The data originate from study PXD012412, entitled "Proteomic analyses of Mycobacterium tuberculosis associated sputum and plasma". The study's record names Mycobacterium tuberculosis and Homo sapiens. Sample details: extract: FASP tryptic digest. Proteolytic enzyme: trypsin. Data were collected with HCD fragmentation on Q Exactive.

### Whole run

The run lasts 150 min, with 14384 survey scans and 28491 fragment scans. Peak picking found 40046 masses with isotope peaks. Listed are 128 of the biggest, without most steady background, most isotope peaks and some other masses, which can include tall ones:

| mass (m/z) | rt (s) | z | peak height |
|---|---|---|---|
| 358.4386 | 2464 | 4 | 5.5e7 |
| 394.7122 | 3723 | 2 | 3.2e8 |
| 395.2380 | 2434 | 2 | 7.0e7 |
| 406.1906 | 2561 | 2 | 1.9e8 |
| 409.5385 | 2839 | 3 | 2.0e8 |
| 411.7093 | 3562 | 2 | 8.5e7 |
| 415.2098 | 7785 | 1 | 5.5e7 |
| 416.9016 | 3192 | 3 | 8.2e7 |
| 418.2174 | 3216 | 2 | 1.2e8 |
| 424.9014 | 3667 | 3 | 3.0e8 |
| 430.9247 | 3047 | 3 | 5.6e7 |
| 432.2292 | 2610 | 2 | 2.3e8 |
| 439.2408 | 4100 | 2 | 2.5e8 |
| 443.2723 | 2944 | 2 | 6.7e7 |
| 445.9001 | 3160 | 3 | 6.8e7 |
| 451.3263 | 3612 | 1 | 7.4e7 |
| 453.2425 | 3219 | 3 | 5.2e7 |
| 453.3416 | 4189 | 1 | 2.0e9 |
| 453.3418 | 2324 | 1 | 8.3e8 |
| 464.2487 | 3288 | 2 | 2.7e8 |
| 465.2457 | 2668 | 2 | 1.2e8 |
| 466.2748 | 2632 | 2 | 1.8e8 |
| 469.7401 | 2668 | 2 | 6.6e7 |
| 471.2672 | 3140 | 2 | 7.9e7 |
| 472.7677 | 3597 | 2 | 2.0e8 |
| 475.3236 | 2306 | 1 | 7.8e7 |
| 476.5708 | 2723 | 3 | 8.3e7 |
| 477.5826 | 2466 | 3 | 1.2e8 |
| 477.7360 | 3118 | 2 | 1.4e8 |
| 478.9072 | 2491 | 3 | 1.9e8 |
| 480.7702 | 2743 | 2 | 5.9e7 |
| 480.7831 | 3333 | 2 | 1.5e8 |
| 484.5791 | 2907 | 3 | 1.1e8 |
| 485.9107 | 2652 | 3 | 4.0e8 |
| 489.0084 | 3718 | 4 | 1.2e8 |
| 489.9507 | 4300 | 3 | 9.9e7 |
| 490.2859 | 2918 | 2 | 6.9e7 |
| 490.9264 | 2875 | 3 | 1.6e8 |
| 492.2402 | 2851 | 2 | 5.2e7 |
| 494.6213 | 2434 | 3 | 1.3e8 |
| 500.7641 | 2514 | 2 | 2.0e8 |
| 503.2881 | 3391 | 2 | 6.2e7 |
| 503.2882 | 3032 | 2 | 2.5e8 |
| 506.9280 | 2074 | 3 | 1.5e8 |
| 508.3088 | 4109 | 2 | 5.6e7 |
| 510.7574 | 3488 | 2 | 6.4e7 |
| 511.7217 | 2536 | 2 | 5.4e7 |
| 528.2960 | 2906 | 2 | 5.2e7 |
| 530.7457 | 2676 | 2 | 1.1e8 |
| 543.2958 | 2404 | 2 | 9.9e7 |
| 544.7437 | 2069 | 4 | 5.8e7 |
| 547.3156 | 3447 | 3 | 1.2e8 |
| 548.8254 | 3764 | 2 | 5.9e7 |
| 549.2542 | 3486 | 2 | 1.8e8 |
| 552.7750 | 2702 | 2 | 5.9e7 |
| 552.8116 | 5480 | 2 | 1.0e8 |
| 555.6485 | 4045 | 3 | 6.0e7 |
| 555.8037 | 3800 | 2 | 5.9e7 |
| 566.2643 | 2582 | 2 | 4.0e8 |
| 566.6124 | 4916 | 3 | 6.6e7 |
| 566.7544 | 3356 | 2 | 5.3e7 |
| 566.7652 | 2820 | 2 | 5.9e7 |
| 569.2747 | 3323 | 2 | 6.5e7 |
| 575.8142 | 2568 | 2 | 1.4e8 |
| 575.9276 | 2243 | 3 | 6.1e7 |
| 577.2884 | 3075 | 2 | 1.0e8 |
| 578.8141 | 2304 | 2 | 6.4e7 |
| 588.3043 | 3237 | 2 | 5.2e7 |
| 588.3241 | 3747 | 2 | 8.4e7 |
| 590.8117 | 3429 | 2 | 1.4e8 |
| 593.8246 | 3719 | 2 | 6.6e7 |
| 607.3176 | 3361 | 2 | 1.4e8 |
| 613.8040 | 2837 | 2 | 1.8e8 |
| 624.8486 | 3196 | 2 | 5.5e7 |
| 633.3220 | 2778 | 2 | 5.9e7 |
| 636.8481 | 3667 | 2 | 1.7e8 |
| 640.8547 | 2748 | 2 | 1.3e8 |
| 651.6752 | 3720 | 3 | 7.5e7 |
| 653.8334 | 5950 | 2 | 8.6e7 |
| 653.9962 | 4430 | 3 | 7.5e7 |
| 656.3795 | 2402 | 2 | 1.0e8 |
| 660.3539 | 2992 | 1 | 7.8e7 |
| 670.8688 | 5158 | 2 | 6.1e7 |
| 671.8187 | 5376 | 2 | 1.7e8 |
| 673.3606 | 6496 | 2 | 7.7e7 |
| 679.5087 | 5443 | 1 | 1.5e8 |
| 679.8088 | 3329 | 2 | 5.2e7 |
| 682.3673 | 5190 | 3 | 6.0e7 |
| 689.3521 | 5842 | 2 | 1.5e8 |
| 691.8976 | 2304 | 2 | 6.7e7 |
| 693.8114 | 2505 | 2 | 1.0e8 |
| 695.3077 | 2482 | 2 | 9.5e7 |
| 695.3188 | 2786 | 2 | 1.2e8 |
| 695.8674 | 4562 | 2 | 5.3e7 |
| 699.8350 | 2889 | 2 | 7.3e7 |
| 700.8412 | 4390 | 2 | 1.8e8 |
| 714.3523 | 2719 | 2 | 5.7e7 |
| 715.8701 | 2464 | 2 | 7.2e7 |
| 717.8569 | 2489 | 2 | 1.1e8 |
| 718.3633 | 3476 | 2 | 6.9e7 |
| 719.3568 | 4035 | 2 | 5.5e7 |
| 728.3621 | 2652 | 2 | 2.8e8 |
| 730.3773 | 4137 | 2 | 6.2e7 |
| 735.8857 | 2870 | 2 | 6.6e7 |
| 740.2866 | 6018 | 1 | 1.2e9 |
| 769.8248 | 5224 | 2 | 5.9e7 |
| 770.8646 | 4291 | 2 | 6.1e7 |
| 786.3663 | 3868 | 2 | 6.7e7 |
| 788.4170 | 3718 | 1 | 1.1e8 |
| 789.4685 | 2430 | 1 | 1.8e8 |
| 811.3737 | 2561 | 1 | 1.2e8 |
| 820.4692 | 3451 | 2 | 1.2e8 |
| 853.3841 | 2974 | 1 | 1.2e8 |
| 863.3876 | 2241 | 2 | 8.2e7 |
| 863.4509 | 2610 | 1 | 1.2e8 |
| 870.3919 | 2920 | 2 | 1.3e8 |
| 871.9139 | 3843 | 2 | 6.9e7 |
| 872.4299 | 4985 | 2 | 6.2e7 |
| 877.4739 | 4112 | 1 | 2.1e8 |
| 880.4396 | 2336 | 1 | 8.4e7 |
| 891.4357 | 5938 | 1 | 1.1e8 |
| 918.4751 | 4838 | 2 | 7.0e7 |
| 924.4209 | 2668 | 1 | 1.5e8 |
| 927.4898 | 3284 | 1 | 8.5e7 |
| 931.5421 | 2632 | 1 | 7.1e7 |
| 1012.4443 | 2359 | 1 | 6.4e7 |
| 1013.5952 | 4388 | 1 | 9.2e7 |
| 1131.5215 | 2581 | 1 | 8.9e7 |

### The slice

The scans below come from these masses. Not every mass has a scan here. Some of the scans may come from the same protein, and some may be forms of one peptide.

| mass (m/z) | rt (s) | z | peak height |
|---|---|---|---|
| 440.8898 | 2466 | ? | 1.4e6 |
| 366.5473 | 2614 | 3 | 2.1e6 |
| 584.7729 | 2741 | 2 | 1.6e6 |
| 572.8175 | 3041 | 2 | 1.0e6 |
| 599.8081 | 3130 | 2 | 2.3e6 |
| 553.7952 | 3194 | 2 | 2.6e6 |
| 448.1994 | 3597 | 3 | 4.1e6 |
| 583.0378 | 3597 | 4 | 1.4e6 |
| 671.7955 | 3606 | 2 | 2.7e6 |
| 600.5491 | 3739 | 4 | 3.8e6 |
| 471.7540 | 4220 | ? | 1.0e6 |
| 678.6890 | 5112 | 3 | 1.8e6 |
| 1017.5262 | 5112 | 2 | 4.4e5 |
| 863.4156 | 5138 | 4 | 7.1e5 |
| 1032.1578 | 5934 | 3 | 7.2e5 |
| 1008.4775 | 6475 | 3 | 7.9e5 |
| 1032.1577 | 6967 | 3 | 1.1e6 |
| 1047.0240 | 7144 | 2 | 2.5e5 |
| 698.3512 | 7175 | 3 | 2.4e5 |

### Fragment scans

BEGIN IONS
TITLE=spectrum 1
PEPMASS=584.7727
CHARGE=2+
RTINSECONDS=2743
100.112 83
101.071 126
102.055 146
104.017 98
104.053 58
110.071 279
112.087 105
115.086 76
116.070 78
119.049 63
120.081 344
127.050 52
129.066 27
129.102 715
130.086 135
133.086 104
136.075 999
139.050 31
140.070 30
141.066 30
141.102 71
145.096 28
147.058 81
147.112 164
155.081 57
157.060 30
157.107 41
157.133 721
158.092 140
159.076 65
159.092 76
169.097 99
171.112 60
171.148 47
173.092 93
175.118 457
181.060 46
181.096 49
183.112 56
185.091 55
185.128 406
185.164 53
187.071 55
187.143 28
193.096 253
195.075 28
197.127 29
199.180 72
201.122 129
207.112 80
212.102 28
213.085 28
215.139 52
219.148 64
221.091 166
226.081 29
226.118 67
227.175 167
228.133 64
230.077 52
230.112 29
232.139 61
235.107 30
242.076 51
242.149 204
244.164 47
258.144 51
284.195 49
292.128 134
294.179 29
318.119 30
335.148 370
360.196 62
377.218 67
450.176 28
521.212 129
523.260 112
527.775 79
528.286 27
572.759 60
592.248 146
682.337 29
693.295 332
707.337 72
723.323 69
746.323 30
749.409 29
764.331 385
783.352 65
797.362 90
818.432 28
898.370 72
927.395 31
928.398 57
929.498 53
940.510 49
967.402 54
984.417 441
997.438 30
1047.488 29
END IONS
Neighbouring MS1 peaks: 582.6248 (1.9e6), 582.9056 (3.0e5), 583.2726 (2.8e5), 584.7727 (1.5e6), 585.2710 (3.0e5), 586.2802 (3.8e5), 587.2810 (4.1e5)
Marked peaks:
y1 +R	175.118
y2 +G	232.139
y3 +C	335.148
y4 +D	450.176
y5 +A	521.212
y6 +A	592.248
y7 +T	693.295
y8 +A	764.331
y9 +Y	927.395
y10 +G	984.417
b2 +AI	185.128
b3 +G	242.149
y1-H2O	157.107
y1-NH3	158.092
y3-NH3	318.119
y8-H2O	746.323
a2	157.133
AT-CO internal	145.096
AT-H2O internal	155.081
AD-CO internal	159.076
IG internal	171.112
AT internal	173.092
AD internal	187.071
GY-CO internal	193.096
YA-CO internal	207.112
GY internal	221.091
YA internal	235.107
GYA internal	292.128
R-NH3 immonium	112.087
Y immonium	136.075
Likeliest peptide: AIGYATAADCGR
Match probability: 99%
Protein: IgGFc-binding protein (FCGBP, Q9Y6R7)

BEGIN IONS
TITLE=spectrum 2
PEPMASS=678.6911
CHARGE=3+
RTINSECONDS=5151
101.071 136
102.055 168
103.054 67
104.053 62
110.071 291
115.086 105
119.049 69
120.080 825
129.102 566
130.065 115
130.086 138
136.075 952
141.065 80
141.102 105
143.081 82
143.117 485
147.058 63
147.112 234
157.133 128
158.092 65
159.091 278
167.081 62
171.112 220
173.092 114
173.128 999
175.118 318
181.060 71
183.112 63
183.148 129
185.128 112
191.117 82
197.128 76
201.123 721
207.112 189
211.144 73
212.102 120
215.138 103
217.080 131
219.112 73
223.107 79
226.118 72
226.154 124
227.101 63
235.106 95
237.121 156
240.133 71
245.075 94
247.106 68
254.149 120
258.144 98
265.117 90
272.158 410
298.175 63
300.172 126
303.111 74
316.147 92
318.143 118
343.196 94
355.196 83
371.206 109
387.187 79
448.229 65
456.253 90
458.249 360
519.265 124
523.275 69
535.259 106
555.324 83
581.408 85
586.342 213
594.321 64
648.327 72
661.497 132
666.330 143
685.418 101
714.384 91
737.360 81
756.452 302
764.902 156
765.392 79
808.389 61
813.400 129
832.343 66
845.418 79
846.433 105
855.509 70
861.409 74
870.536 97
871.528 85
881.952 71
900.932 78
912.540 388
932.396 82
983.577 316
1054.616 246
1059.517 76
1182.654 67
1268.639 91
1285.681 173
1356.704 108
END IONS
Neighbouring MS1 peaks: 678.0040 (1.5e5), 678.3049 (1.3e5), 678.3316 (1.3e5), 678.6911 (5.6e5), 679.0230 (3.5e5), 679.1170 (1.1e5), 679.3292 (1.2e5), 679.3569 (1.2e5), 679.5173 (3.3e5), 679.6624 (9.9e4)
Marked peaks:
y1 +R	175.118
y3 +PW	458.249
y4 +K	586.342
y5 +V	685.418
y6 +A	756.452
y7 +V	855.509
y8 +G	912.540
y9 +A	983.577
y10 +A	1054.616
y11 +Q	1182.654
y12 +C	1285.681
y13 +A	1356.704
y14++ +A	714.384
y15++ +T	764.902
y16++ +Y	846.433
y17++ +A	881.952
b2 +SL	201.123
b3 +A	272.158
b4 +A	343.196
y1-NH3	158.092
y12-NH3	1268.639
b2-H2O	183.112
b3-H2O	254.149
a2	173.128
AA-CO internal	115.086
AA internal	143.081
VA-CO internal	143.117
LA-CO internal	157.133
VA internal	171.112
TA internal	173.092
LA internal	185.128
AY-CO internal	207.112
KP internal	226.154
AY internal	235.106
YT-CO internal	237.121
YT-H2O internal	247.106
YT internal	265.117
ACQ internal	303.111
Q immonium	101.071
Y immonium	136.075
W immonium	159.091
Likeliest peptide: SLAAYTAACQAAGVAVKPWR
Match probability: 99%
Protein: IgGFc-binding protein (FCGBP, Q9Y6R7)

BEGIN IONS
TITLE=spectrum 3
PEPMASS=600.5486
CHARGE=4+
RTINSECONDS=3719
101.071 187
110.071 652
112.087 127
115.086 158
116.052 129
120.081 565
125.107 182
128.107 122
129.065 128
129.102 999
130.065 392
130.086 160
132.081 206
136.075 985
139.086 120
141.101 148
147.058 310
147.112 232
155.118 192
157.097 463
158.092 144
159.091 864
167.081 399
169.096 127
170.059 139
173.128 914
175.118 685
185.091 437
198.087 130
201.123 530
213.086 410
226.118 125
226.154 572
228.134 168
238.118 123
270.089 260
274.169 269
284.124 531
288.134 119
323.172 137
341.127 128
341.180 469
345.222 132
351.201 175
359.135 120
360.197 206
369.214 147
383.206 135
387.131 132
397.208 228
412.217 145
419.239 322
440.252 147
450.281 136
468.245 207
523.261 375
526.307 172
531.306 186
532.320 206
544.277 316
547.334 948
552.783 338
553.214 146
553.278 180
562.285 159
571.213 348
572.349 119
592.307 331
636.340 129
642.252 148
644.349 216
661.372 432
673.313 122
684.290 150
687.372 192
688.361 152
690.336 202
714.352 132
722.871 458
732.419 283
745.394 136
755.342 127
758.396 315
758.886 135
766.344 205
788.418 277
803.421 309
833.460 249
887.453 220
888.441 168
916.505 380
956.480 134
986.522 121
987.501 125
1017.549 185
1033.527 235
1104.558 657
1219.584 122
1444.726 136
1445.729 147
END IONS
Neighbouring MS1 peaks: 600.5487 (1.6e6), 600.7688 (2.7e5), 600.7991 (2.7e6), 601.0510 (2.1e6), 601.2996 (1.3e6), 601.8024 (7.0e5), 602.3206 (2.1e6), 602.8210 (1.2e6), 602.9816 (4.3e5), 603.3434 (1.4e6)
Marked peaks:
y1 +K	147.112
y3 +FR	450.281
y4 +P	547.334
y4++	274.169
y5 +N	661.372
y6 +A	732.419
y7 +T	833.460
y9 +PC[+71.0371]	1104.558
y9++	552.783
y10 +D	1219.584
y12 +PK	1444.726
y12++	722.871
y13++ +A	758.396
y17++	956.480
b2 +LS	201.123
y1-H2O	129.102
y1-NH3	130.086
y5-NH3	644.349
y12-NH3++	714.352
a2	173.128
PDA internal	284.124
PKD internal	341.180
DPC[+71.0371] internal	387.131
PDAL internal	397.208
APKD internal	412.217
PDALA internal	468.245
PSCPDA internal	571.213
R-NH3 immonium	112.087
F immonium	120.081
y12 iso1	1445.729
Likeliest peptide: LSPSCPDALAPKDPC[+71.0371]TANPFRK
Match probability: 75%
Protein: Mucin-5B (MUC5B, Q9HC84) (or a close relative), if the peptide is right

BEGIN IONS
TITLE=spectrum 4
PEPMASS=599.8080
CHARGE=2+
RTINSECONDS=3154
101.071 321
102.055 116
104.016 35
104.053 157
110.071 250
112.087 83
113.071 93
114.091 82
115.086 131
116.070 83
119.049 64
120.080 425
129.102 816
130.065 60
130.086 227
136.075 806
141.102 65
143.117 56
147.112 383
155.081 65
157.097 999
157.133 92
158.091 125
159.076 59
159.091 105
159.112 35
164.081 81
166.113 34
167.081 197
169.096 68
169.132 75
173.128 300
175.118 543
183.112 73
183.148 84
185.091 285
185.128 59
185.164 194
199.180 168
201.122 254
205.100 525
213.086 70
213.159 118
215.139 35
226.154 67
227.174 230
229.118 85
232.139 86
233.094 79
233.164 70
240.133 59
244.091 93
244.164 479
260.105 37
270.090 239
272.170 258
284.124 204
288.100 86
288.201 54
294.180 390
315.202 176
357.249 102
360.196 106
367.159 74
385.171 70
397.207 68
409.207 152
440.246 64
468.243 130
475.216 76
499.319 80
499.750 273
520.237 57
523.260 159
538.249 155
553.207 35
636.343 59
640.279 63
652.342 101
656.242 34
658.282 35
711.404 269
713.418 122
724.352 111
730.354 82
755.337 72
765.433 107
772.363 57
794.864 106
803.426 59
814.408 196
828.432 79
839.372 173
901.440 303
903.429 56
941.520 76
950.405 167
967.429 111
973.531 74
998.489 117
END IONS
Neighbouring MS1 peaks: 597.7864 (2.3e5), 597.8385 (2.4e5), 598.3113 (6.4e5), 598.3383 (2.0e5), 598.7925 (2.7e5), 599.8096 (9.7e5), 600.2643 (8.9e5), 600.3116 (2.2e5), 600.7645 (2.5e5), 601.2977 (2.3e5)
Marked peaks:
y1 +K	147.112
y2 +P	244.164
y3 +A	315.202
y5 +AL	499.319
y7 +PD	711.404
y8 +C	814.408
y9 +S	901.440
y10 +P	998.489
y10++	499.750
b2 +LS	201.122
y1-H2O	129.102
y1-NH3	130.086
y2-H2O	226.154
b2-H2O	183.112
a2	173.128
Likeliest peptide: LSPSCPDALAPK
Match probability: 99%
Protein: Mucin-5B (MUC5B, Q9HC84) (or a close relative)
Another precursor seems to contribute: TMQDSVEDFK [z=2] - b2 233.094, y2 294.180, y3 409.207, y4 538.249, y6 724.352, y7 839.372, y8 967.429

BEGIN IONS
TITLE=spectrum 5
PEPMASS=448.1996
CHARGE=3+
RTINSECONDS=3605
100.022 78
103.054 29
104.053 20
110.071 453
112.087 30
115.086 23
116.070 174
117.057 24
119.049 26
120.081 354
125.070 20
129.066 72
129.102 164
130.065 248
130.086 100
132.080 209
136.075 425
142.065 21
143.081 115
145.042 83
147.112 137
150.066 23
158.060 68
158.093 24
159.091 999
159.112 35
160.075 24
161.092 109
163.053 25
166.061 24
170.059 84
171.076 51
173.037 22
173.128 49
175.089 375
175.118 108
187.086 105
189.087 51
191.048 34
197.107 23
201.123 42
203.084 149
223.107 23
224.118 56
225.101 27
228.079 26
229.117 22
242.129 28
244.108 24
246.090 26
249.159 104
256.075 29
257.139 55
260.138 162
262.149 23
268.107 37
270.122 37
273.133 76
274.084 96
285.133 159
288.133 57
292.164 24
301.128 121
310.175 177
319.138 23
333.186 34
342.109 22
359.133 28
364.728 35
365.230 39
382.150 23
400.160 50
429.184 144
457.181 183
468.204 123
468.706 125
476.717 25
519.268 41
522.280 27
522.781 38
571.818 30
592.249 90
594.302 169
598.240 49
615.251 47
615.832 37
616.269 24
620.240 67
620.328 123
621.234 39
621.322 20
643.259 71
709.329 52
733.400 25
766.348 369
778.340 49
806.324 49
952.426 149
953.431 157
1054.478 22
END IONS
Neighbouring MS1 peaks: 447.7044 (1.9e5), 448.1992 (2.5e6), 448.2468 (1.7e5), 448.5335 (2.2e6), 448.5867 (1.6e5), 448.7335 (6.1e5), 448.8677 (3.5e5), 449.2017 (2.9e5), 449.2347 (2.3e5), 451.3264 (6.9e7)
Marked peaks:
y1 +K	147.112
y2 +Y	310.175
y3++ +H	224.118
y4 +F	594.302
y5 +D	709.329
y6 +G	766.348
y7 +W	952.426
y7++	476.717
b2 +VC	203.084
y1-H2O	129.102
y1-NH3	130.086
y2-H2O	292.164
y7-NH3++	468.204
a2	175.089
ST-CO internal	161.092
CS-CO internal	163.053
ST-H2O internal	171.076
CS-H2O internal	173.037
ST internal	189.087
CS internal	191.048
WG internal	244.108
FH-CO internal	257.139
TW-CO internal	260.138
TW-H2O internal	270.122
HY-CO internal	273.133
FH internal	285.133
TW internal	288.133
HY internal	301.128
WGD internal	359.133
DFH internal	400.160
GDFH internal	457.181
H immonium	110.071
F immonium	120.081
Y immonium	136.075
W immonium	159.091
y7-NH3++ iso1	468.706
y7 iso1	953.431
Likeliest peptide: VCSTWGDFHYK
Match probability: 99%
Protein: Mucin-5B (MUC5B, Q9HC84)

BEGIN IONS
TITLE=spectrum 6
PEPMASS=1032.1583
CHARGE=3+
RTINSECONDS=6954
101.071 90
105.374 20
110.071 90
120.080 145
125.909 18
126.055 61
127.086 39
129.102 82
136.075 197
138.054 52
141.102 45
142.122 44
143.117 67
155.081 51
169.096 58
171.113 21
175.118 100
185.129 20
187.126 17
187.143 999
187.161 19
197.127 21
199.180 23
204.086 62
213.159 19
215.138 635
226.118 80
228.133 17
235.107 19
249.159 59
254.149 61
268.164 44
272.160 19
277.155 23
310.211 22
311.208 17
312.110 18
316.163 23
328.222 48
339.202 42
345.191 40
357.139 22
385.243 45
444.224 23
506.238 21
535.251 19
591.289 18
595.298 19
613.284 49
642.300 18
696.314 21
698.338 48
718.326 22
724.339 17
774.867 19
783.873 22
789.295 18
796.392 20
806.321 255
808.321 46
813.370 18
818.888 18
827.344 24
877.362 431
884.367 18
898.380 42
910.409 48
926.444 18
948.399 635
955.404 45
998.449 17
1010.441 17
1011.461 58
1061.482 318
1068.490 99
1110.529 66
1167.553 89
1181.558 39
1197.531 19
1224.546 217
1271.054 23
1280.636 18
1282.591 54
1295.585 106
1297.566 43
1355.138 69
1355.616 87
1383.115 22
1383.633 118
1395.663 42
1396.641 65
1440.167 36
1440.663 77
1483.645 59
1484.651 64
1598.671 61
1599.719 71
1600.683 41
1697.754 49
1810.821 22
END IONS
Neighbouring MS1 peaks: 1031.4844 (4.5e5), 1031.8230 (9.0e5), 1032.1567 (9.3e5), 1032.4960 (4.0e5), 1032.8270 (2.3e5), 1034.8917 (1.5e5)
Marked peaks: -
Likeliest peptide: unassigned

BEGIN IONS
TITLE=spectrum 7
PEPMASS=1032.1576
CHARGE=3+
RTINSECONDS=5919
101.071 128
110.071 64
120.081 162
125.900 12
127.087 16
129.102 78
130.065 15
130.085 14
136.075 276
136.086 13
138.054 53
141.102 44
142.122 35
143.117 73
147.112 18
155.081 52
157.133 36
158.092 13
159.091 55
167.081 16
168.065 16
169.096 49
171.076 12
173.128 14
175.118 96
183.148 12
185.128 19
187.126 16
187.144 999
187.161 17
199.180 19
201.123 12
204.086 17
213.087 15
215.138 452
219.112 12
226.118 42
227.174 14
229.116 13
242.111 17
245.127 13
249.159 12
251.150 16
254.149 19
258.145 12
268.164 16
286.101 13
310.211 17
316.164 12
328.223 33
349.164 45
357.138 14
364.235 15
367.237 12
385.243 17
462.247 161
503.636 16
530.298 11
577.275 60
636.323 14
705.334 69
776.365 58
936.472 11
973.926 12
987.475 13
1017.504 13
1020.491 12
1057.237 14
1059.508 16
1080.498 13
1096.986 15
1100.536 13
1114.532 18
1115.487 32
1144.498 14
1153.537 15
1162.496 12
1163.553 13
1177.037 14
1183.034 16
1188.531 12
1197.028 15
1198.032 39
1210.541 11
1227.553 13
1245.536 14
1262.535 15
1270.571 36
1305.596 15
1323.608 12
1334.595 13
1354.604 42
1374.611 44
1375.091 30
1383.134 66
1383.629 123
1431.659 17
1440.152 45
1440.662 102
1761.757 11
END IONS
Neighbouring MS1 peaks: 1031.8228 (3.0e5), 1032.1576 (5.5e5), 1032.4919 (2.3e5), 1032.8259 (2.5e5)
Marked peaks:
y1 +R	175.118
y2 +C[+71.0371]	349.164
y3 +L	462.247
y4 +D	577.275
y5 +Q	705.334
y6 +A	776.365
y22++	1198.032
y27++	1440.662
b2 +TL	215.138
b3 +L	328.223
b4 +G	385.243
y1-NH3	158.092
y27-H2O++	1431.659
b3-H2O	310.211
b4-H2O	367.237
a2	187.144
GP-CO internal	127.087
PA-CO internal	141.102
GP internal	155.081
AL-CO internal	157.133
PA internal	169.096
AL internal	185.128
LL-CO internal	199.180
DL-CO internal	201.123
AF internal	219.112
GPA internal	226.118
LL internal	227.174
DL internal	229.116
LGP internal	268.164
PAF internal	316.164
Q immonium	101.071
H immonium	110.071
F immonium	120.081
Y immonium	136.075
Likeliest peptide: TLLGPAFAECHALVDSTAYLAACAQDLC[+71.0371]R
Match probability: 40%
Protein: Mucin-5B (MUC5B, Q9HC84), if the peptide is right

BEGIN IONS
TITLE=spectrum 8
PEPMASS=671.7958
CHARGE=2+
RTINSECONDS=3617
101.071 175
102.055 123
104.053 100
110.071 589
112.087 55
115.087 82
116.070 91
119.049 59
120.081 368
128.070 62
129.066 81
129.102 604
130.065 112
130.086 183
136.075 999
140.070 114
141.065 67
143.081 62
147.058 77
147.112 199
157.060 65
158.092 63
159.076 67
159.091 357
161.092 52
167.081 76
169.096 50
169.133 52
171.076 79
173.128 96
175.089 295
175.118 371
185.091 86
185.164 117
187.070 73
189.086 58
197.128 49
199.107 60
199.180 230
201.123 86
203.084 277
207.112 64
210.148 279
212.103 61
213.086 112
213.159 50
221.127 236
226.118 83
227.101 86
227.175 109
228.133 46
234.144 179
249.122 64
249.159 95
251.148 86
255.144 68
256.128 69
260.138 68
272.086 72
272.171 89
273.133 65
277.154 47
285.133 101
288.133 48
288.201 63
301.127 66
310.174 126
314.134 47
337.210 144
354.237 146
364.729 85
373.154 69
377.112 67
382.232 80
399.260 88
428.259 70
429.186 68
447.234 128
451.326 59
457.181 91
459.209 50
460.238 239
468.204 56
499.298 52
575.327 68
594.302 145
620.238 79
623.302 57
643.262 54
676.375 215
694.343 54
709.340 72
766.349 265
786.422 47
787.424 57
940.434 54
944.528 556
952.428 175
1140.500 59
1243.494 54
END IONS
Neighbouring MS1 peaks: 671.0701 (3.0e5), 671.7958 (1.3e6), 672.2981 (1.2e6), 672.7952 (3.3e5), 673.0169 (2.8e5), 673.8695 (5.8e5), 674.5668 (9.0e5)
Same neutral mass as scan 5, at another charge and at about the same time. Shared peaks include that scan's b2, y1, y2, y4, y6 and y7.
Marked peaks:
y1 +K	147.112
y2 +Y	310.174
y3 +H	447.234
y4 +F	594.302
y6 +GD	766.349
y7 +W	952.428
y9 +ST	1140.500
b2 +VC	203.084
y1-H2O	129.102
y1-NH3	130.086
y7-NH3++	468.204
b4-H2O	373.154
a2	175.089
GDFH internal	457.181
H immonium	110.071
F immonium	120.081
Y immonium	136.075
W immonium	159.091
Likeliest peptide: VCSTWGDFHYK
Match probability: 99%
Protein: Mucin-5B (MUC5B, Q9HC84)

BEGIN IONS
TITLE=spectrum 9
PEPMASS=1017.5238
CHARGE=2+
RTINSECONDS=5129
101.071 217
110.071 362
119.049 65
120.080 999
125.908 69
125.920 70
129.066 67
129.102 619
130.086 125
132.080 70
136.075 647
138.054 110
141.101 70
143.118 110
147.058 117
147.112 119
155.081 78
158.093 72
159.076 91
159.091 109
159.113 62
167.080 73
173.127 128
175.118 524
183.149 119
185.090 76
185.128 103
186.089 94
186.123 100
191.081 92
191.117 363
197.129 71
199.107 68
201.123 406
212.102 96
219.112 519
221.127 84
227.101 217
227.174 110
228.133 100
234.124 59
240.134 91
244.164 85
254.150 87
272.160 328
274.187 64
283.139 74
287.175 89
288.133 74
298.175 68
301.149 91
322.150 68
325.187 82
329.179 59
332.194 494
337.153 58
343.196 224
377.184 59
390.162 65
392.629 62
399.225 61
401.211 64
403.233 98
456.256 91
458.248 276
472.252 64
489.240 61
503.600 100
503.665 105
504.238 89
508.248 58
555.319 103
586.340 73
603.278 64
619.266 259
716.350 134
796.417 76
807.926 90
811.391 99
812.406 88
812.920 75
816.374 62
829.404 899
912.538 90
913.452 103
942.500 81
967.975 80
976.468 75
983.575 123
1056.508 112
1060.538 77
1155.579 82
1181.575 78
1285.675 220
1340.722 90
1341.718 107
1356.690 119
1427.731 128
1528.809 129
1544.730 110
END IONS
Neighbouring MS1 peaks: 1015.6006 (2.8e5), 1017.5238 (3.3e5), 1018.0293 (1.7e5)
The same neutral mass as scan 2, at another charge and at about the same time. Shared peaks include that scan's b3, b4, y1, y3, y4, y8, y9 and y12.
Marked peaks:
y1 +R	175.118
y3 +PW	458.248
y4 +K	586.340
y8	912.538
y9 +A	983.575
y12 +CQA	1285.675
y15 +TAA	1528.809
b2 +SL	201.123
b3 +A	272.160
b4 +A	343.196
y1-NH3	158.093
b3-H2O	254.150
b4-H2O	325.187
a2	173.127
a3	244.164
AGV internal	228.133
Q immonium	101.071
Y immonium	136.075
W immonium	159.091
Likeliest peptide: SLAAYTAACQAAGVAVKPWR
Match probability: 90%
Protein: IgGFc-binding protein (FCGBP, Q9Y6R7)

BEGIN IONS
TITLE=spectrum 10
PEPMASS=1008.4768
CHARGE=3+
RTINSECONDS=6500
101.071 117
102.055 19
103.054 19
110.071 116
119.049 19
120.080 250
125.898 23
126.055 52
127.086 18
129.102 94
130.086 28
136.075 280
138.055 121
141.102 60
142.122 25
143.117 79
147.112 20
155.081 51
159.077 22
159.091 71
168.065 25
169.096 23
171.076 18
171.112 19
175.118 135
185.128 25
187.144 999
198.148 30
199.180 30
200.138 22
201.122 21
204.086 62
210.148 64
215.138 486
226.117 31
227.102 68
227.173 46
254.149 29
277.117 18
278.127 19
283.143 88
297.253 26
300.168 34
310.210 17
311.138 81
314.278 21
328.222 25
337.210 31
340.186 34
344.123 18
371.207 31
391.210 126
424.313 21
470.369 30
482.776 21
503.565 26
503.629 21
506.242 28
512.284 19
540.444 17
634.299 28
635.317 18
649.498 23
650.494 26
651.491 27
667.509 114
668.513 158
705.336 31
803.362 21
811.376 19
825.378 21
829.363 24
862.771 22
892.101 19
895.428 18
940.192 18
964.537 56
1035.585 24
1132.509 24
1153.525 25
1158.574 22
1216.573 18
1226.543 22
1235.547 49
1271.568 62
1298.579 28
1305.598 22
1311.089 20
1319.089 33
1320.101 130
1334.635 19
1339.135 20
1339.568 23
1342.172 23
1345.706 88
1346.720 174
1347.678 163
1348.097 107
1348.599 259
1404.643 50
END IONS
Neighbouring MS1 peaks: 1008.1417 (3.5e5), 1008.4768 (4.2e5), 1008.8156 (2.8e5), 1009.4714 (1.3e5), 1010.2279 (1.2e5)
Marked peaks:
y1 +R	175.118
y2 +C	278.127
y3 +L	391.210
y4 +D	506.242
y5 +Q	634.299
y6 +A	705.336
y11	1226.543
y24++	1271.568
y25++ +P	1320.101
y26++ +G	1348.599
b2 +TL	215.138
b3 +L	328.222
y22-H2O++	1153.525
y25-H2O++	1311.089
b3-H2O	310.210
a2	187.144
GP-CO internal	127.086
PA-CO internal	141.102
LG-CO internal	143.117
GP internal	155.081
PA internal	169.096
LG internal	171.112
AL internal	185.128
LL-CO internal	199.180
GPA internal	226.117
LL internal	227.173
Q immonium	101.071
E immonium	102.055
H immonium	110.071
F immonium	120.080
Y immonium	136.075
Likeliest peptide: TLLGPAFAECHALVDSTAYLAACAQDLCR
Match probability: 90%
Protein: Mucin-5B (MUC5B, Q9HC84)

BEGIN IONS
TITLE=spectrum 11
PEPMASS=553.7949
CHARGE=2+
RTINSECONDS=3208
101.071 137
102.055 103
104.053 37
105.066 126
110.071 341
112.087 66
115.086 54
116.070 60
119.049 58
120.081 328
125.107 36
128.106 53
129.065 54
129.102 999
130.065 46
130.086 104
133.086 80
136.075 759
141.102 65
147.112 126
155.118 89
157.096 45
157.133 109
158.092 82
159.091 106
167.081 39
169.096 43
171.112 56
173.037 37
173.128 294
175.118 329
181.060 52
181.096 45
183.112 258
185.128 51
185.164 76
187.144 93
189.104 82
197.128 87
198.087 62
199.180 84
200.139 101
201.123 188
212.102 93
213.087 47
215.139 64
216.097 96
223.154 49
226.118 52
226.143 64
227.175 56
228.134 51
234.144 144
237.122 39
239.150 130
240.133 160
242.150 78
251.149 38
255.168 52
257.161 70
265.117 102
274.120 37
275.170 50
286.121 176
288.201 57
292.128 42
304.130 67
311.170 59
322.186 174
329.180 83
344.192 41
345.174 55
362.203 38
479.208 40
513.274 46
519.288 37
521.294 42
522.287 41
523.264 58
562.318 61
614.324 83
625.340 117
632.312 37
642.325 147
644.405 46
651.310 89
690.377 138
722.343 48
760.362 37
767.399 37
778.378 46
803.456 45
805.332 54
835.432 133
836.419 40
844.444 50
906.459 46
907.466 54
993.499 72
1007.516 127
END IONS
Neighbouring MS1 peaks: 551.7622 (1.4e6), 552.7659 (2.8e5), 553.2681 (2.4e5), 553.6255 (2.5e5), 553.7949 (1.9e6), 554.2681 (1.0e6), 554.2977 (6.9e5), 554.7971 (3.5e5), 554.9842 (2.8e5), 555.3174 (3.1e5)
Marked peaks:
y2 +KS	234.144
y3 +Q	362.203
y5 +SL	562.318
y7 +GA	690.377
y8 +L	803.456
y9 +C	906.459
y10 +S	993.499
b2 +LS	201.123
b3 +C	304.130
b7	632.312
y3-H2O	344.192
y3-NH3	345.174
b2-H2O	183.112
b3-H2O	286.121
a2	173.128
Q immonium	101.071
Likeliest peptide: LSCLGASLQKS
Match probability: 99%
Protein: Mucin-5B (MUC5B, Q9HC84)

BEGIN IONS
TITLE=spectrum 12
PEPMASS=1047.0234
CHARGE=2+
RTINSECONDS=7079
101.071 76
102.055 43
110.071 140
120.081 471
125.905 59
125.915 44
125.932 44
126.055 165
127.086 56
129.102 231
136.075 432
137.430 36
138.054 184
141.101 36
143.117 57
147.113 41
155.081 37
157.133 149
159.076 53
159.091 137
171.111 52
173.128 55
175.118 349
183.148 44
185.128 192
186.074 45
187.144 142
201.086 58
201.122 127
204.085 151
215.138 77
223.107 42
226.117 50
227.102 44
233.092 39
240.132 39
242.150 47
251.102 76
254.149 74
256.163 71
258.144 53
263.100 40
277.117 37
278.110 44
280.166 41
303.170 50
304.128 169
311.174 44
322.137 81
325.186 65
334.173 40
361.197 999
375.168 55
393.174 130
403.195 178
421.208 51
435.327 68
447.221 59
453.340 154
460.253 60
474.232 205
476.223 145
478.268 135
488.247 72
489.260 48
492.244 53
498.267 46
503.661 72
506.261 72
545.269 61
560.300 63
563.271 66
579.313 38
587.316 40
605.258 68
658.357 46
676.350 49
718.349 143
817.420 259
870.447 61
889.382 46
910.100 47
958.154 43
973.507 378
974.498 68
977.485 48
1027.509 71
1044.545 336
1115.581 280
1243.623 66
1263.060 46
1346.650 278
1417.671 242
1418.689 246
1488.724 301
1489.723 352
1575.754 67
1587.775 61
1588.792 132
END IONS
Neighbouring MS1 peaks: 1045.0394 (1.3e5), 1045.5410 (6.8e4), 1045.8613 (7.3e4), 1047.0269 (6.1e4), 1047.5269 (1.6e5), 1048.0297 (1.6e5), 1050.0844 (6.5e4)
Marked peaks:
y1 +R	175.118
y2 +W	361.197
y3 +D	476.223
y4 +E	605.258
y5 +I	718.349
y6 +V	817.420
y8 +GV	973.507
y9 +A	1044.545
y10 +A	1115.581
y11 +Q	1243.623
y12 +C	1346.650
y13 +A	1417.671
y14 +A	1488.724
y15 +V	1587.775
b2 +AL	185.128
b3 +A	256.163
b5 +SY	506.261
y9-NH3	1027.509
b4-H2O	325.186
b5-H2O	488.247
b6-H2O	587.316
b7-H2O	658.357
a2	157.133
a5	478.268
VA-CO internal	143.117
AS internal	159.076
VA internal	171.111
SY-CO internal	223.107
SY-H2O internal	233.092
VAA internal	242.150
SY internal	251.102
ASY-H2O internal	304.128
ASY internal	322.137
YVA internal	334.173
ASYV internal	421.208
Q immonium	101.071
E immonium	102.055
Y immonium	136.075
W immonium	159.091
y14 iso1	1489.723
Likeliest peptide: ALASYVAACQAAGVVIEDWR
Match probability: 99%
Protein: IgGFc-binding protein (FCGBP, Q9Y6R7)

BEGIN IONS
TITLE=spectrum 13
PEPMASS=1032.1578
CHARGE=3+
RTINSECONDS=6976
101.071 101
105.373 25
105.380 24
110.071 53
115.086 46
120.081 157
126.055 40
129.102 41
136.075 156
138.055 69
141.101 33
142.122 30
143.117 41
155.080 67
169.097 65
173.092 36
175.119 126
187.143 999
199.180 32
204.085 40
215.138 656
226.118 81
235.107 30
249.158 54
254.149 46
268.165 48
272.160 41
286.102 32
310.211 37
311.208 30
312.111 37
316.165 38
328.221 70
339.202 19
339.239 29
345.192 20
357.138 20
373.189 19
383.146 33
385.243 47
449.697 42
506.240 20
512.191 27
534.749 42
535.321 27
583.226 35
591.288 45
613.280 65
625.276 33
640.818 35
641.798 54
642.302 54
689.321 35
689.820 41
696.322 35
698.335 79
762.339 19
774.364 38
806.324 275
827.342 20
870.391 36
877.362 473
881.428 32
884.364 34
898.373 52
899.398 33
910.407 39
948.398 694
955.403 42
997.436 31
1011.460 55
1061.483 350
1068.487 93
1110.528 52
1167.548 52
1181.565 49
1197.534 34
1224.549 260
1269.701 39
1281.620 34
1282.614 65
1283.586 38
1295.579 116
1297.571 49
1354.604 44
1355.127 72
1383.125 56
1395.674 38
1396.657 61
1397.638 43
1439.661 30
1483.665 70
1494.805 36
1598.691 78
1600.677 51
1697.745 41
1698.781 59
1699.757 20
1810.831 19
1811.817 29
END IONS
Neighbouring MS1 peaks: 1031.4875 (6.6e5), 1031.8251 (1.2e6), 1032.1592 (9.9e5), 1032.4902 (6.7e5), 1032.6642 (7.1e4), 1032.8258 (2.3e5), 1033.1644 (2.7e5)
Marked peaks:
y1 +R	175.119
y4 +DLC	506.240
y16	1699.757
b2 +TL	215.138
b3 +L	328.221
b4 +G	385.243
b12	1282.614
b3-H2O	310.211
b6-H2O	535.321
a2	187.143
GPA internal	226.118
LGP internal	268.165
PAF internal	316.165
LGPA internal	339.202
C[+71.0371]HA internal	383.146
AEC[+71.0371]H internal	512.191
Q immonium	101.071
H immonium	110.071
F immonium	120.081
Y immonium	136.075
Likeliest peptide: TLLGPAFAEC[+71.0371]HALVDSTAYLAACAQDLCR
Match probability: 25%
Protein: Mucin-5B (MUC5B, Q9HC84), if the peptide is right

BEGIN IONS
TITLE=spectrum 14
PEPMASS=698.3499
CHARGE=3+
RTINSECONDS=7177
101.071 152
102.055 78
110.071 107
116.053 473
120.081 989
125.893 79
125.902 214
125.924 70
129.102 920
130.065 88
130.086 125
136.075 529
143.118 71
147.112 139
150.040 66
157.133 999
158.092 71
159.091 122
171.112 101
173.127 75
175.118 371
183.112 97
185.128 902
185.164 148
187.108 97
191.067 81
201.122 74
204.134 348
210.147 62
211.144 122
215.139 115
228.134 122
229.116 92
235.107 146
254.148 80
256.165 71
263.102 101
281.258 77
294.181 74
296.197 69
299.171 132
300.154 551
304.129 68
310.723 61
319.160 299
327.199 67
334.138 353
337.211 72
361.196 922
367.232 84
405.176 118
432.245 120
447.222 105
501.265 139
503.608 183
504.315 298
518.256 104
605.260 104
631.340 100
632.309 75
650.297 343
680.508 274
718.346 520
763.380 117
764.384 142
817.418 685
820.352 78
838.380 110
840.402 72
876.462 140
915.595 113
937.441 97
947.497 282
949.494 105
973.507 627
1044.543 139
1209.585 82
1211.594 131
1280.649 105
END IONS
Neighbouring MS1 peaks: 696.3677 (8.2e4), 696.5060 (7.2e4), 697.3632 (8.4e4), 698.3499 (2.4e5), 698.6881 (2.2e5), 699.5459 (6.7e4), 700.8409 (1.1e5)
Same neutral mass as scan 12, at another charge, but 2 min later. Recurring here: scan 12's b3, y1, y2, y4, y5, y6, y8 and y9.
Marked peaks:
y1 +R	175.118
y2 +W	361.196
y4 +ED	605.260
y5 +I	718.346
y6 +V	817.418
y8 +GV	973.507
y9 +A	1044.543
b2 +AL	185.128
b3 +A	256.165
y1-NH3	158.092
a2	157.133
AGV internal	228.134
AAGV internal	299.171
AGVV internal	327.199
Q immonium	101.071
E immonium	102.055
Y immonium	136.075
W immonium	159.091
Likeliest peptide: ALASYVAACQAAGVVIEDWR
Match probability: 90%
Protein: IgGFc-binding protein (FCGBP, Q9Y6R7)

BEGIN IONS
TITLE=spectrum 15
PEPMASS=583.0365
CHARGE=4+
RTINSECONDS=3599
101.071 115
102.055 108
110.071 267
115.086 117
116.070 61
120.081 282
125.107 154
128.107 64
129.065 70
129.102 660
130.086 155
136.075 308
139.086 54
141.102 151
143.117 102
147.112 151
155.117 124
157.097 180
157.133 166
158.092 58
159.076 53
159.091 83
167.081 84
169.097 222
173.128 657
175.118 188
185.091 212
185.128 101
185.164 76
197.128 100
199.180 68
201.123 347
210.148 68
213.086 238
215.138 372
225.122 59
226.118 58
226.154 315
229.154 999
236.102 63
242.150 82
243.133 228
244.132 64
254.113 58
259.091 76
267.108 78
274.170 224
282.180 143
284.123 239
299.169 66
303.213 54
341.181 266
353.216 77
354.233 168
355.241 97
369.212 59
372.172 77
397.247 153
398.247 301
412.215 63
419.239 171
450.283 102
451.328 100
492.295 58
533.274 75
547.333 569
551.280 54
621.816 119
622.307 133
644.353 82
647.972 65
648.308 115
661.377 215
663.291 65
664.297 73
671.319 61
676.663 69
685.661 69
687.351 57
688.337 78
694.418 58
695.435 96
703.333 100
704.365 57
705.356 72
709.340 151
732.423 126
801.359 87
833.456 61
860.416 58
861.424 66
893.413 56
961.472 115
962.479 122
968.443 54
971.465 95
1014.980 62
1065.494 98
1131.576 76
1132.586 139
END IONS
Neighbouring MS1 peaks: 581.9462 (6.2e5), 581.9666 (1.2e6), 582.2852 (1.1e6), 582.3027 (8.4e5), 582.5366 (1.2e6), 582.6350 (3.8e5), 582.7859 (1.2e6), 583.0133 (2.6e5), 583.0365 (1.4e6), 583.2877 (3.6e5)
Marked peaks:
y1 +K	147.112
y2 +R	303.213
y3 +F	450.283
y4 +P	547.333
y4++	274.170
y5 +N	661.377
y6 +A	732.423
y7 +T	833.456
y12++	687.351
b2 +LS	201.123
b13++	648.308
y1-H2O	129.102
y1-NH3	130.086
y5-NH3	644.353
b14-NH3++	688.337
a2	173.128
LAP internal	282.180
PDA internal	284.123
PKD internal	341.181
ALAP internal	353.216
APKD internal	412.215
F immonium	120.081
Likeliest peptide: LSPSCPDALAPKDPCTANPFRK via the M+1 peak
Match probability: 90%
Protein: Mucin-5B (MUC5B, Q9HC84) (or a close relative)

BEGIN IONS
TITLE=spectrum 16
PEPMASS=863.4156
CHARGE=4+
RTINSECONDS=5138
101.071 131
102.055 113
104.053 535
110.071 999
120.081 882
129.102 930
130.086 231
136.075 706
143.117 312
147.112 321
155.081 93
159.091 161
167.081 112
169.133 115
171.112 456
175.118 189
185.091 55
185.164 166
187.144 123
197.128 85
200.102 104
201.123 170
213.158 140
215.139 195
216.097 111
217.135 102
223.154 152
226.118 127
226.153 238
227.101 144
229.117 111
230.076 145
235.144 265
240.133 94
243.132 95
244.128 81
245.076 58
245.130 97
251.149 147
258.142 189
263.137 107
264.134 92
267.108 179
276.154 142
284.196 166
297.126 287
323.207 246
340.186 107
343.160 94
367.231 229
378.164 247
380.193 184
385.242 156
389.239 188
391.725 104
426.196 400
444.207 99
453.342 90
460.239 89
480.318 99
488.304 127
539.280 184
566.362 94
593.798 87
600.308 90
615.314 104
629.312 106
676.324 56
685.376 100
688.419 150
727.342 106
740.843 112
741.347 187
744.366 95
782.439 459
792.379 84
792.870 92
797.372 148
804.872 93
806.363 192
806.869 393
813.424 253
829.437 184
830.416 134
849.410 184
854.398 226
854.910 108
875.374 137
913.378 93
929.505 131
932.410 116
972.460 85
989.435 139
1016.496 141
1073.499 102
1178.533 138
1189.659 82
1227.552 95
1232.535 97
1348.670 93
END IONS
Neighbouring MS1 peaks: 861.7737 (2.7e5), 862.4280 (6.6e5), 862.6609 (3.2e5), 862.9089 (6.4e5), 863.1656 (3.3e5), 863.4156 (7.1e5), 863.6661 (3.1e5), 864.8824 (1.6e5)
Marked peaks:
y1 +K	147.112
y2 +E	276.154
y3 +L	389.239
y4 +V	488.304
y6 +SI	688.419
y12	1348.670
b2 +VY	263.137
b3 +D	378.164
b8	875.374
y1-H2O	129.102
y1-NH3	130.086
y2-H2O	258.142
b2-H2O	245.130
a2	235.144
VLA internal	284.196
PKP internal	323.207
Q immonium	101.071
E immonium	102.055
H immonium	110.071
F immonium	120.081
Y immonium	136.075
Likeliest peptide: VYDLHGSCSYVLAQVCHPKPGDEDFSIVLEK via the M+2 peak
Match probability: 85%
Also possible: VYDLHGSCSYVLAQ[+0.9840]VCHPKPGDEDFSIVLEK via the M+1 peak 5%
Protein: IgGFc-binding protein (FCGBP, Q9Y6R7)

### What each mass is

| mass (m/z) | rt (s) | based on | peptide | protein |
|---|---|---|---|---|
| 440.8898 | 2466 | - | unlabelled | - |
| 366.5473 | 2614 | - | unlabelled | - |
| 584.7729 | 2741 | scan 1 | AIGYATAADCGR | FCGBP |
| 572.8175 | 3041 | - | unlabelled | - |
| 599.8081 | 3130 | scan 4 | LSPSCPDALAPK | MUC5B (or a close relative) |
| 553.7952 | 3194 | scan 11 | LSCLGASLQKS | MUC5B |
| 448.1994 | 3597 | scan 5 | VCSTWGDFHYK | MUC5B |
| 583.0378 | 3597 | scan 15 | LSPSCPDALAPKDPCTANPFRK via the M+1 peak | MUC5B (or a close relative) |
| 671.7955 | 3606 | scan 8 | VCSTWGDFHYK | MUC5B |
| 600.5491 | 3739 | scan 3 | LSPSCPDALAPKDPC[+71.0371]TANPFRK (uncertain) | MUC5B (or a close relative), if the peptide is right |
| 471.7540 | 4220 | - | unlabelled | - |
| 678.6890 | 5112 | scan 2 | SLAAYTAACQAAGVAVKPWR | FCGBP |
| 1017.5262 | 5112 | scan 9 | SLAAYTAACQAAGVAVKPWR | FCGBP |
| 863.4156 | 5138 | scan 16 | VYDLHGSCSYVLAQVCHPKPGDEDFSIVLEK via the M+2 peak | FCGBP |
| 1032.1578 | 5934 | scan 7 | TLLGPAFAECHALVDSTAYLAACAQDLC[+71.0371]R (only a guess) | MUC5B, if the peptide is right |
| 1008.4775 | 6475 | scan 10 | TLLGPAFAECHALVDSTAYLAACAQDLCR | MUC5B |
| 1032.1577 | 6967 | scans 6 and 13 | TLLGPAFAEC[+71.0371]HALVDSTAYLAACAQDLCR (only a guess) | MUC5B, if the peptide is right |
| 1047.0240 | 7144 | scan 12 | ALASYVAACQAAGVVIEDWR | FCGBP |
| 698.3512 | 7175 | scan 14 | ALASYVAACQAAGVVIEDWR | FCGBP |

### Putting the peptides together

- Scans 1, 2, 9, 12, 14 and 16: 4 peptides of IgGFc-binding protein (FCGBP, Q9Y6R7). These scans cover residues 423-434, 1922-1941, 4871-4901 and 5093-5112 of its 5405 residues.
- Scans 4, 5, 8, 10, 11 and 15: 5 peptides of Mucin-5B (MUC5B, Q9HC84). These scans cover residues 76-86, 265-293, 781-791 and 1057-1078 of its 5762 residues. 2 of the peptides could also come from a close relative. Scans 3, 7 and 13 may belong here too.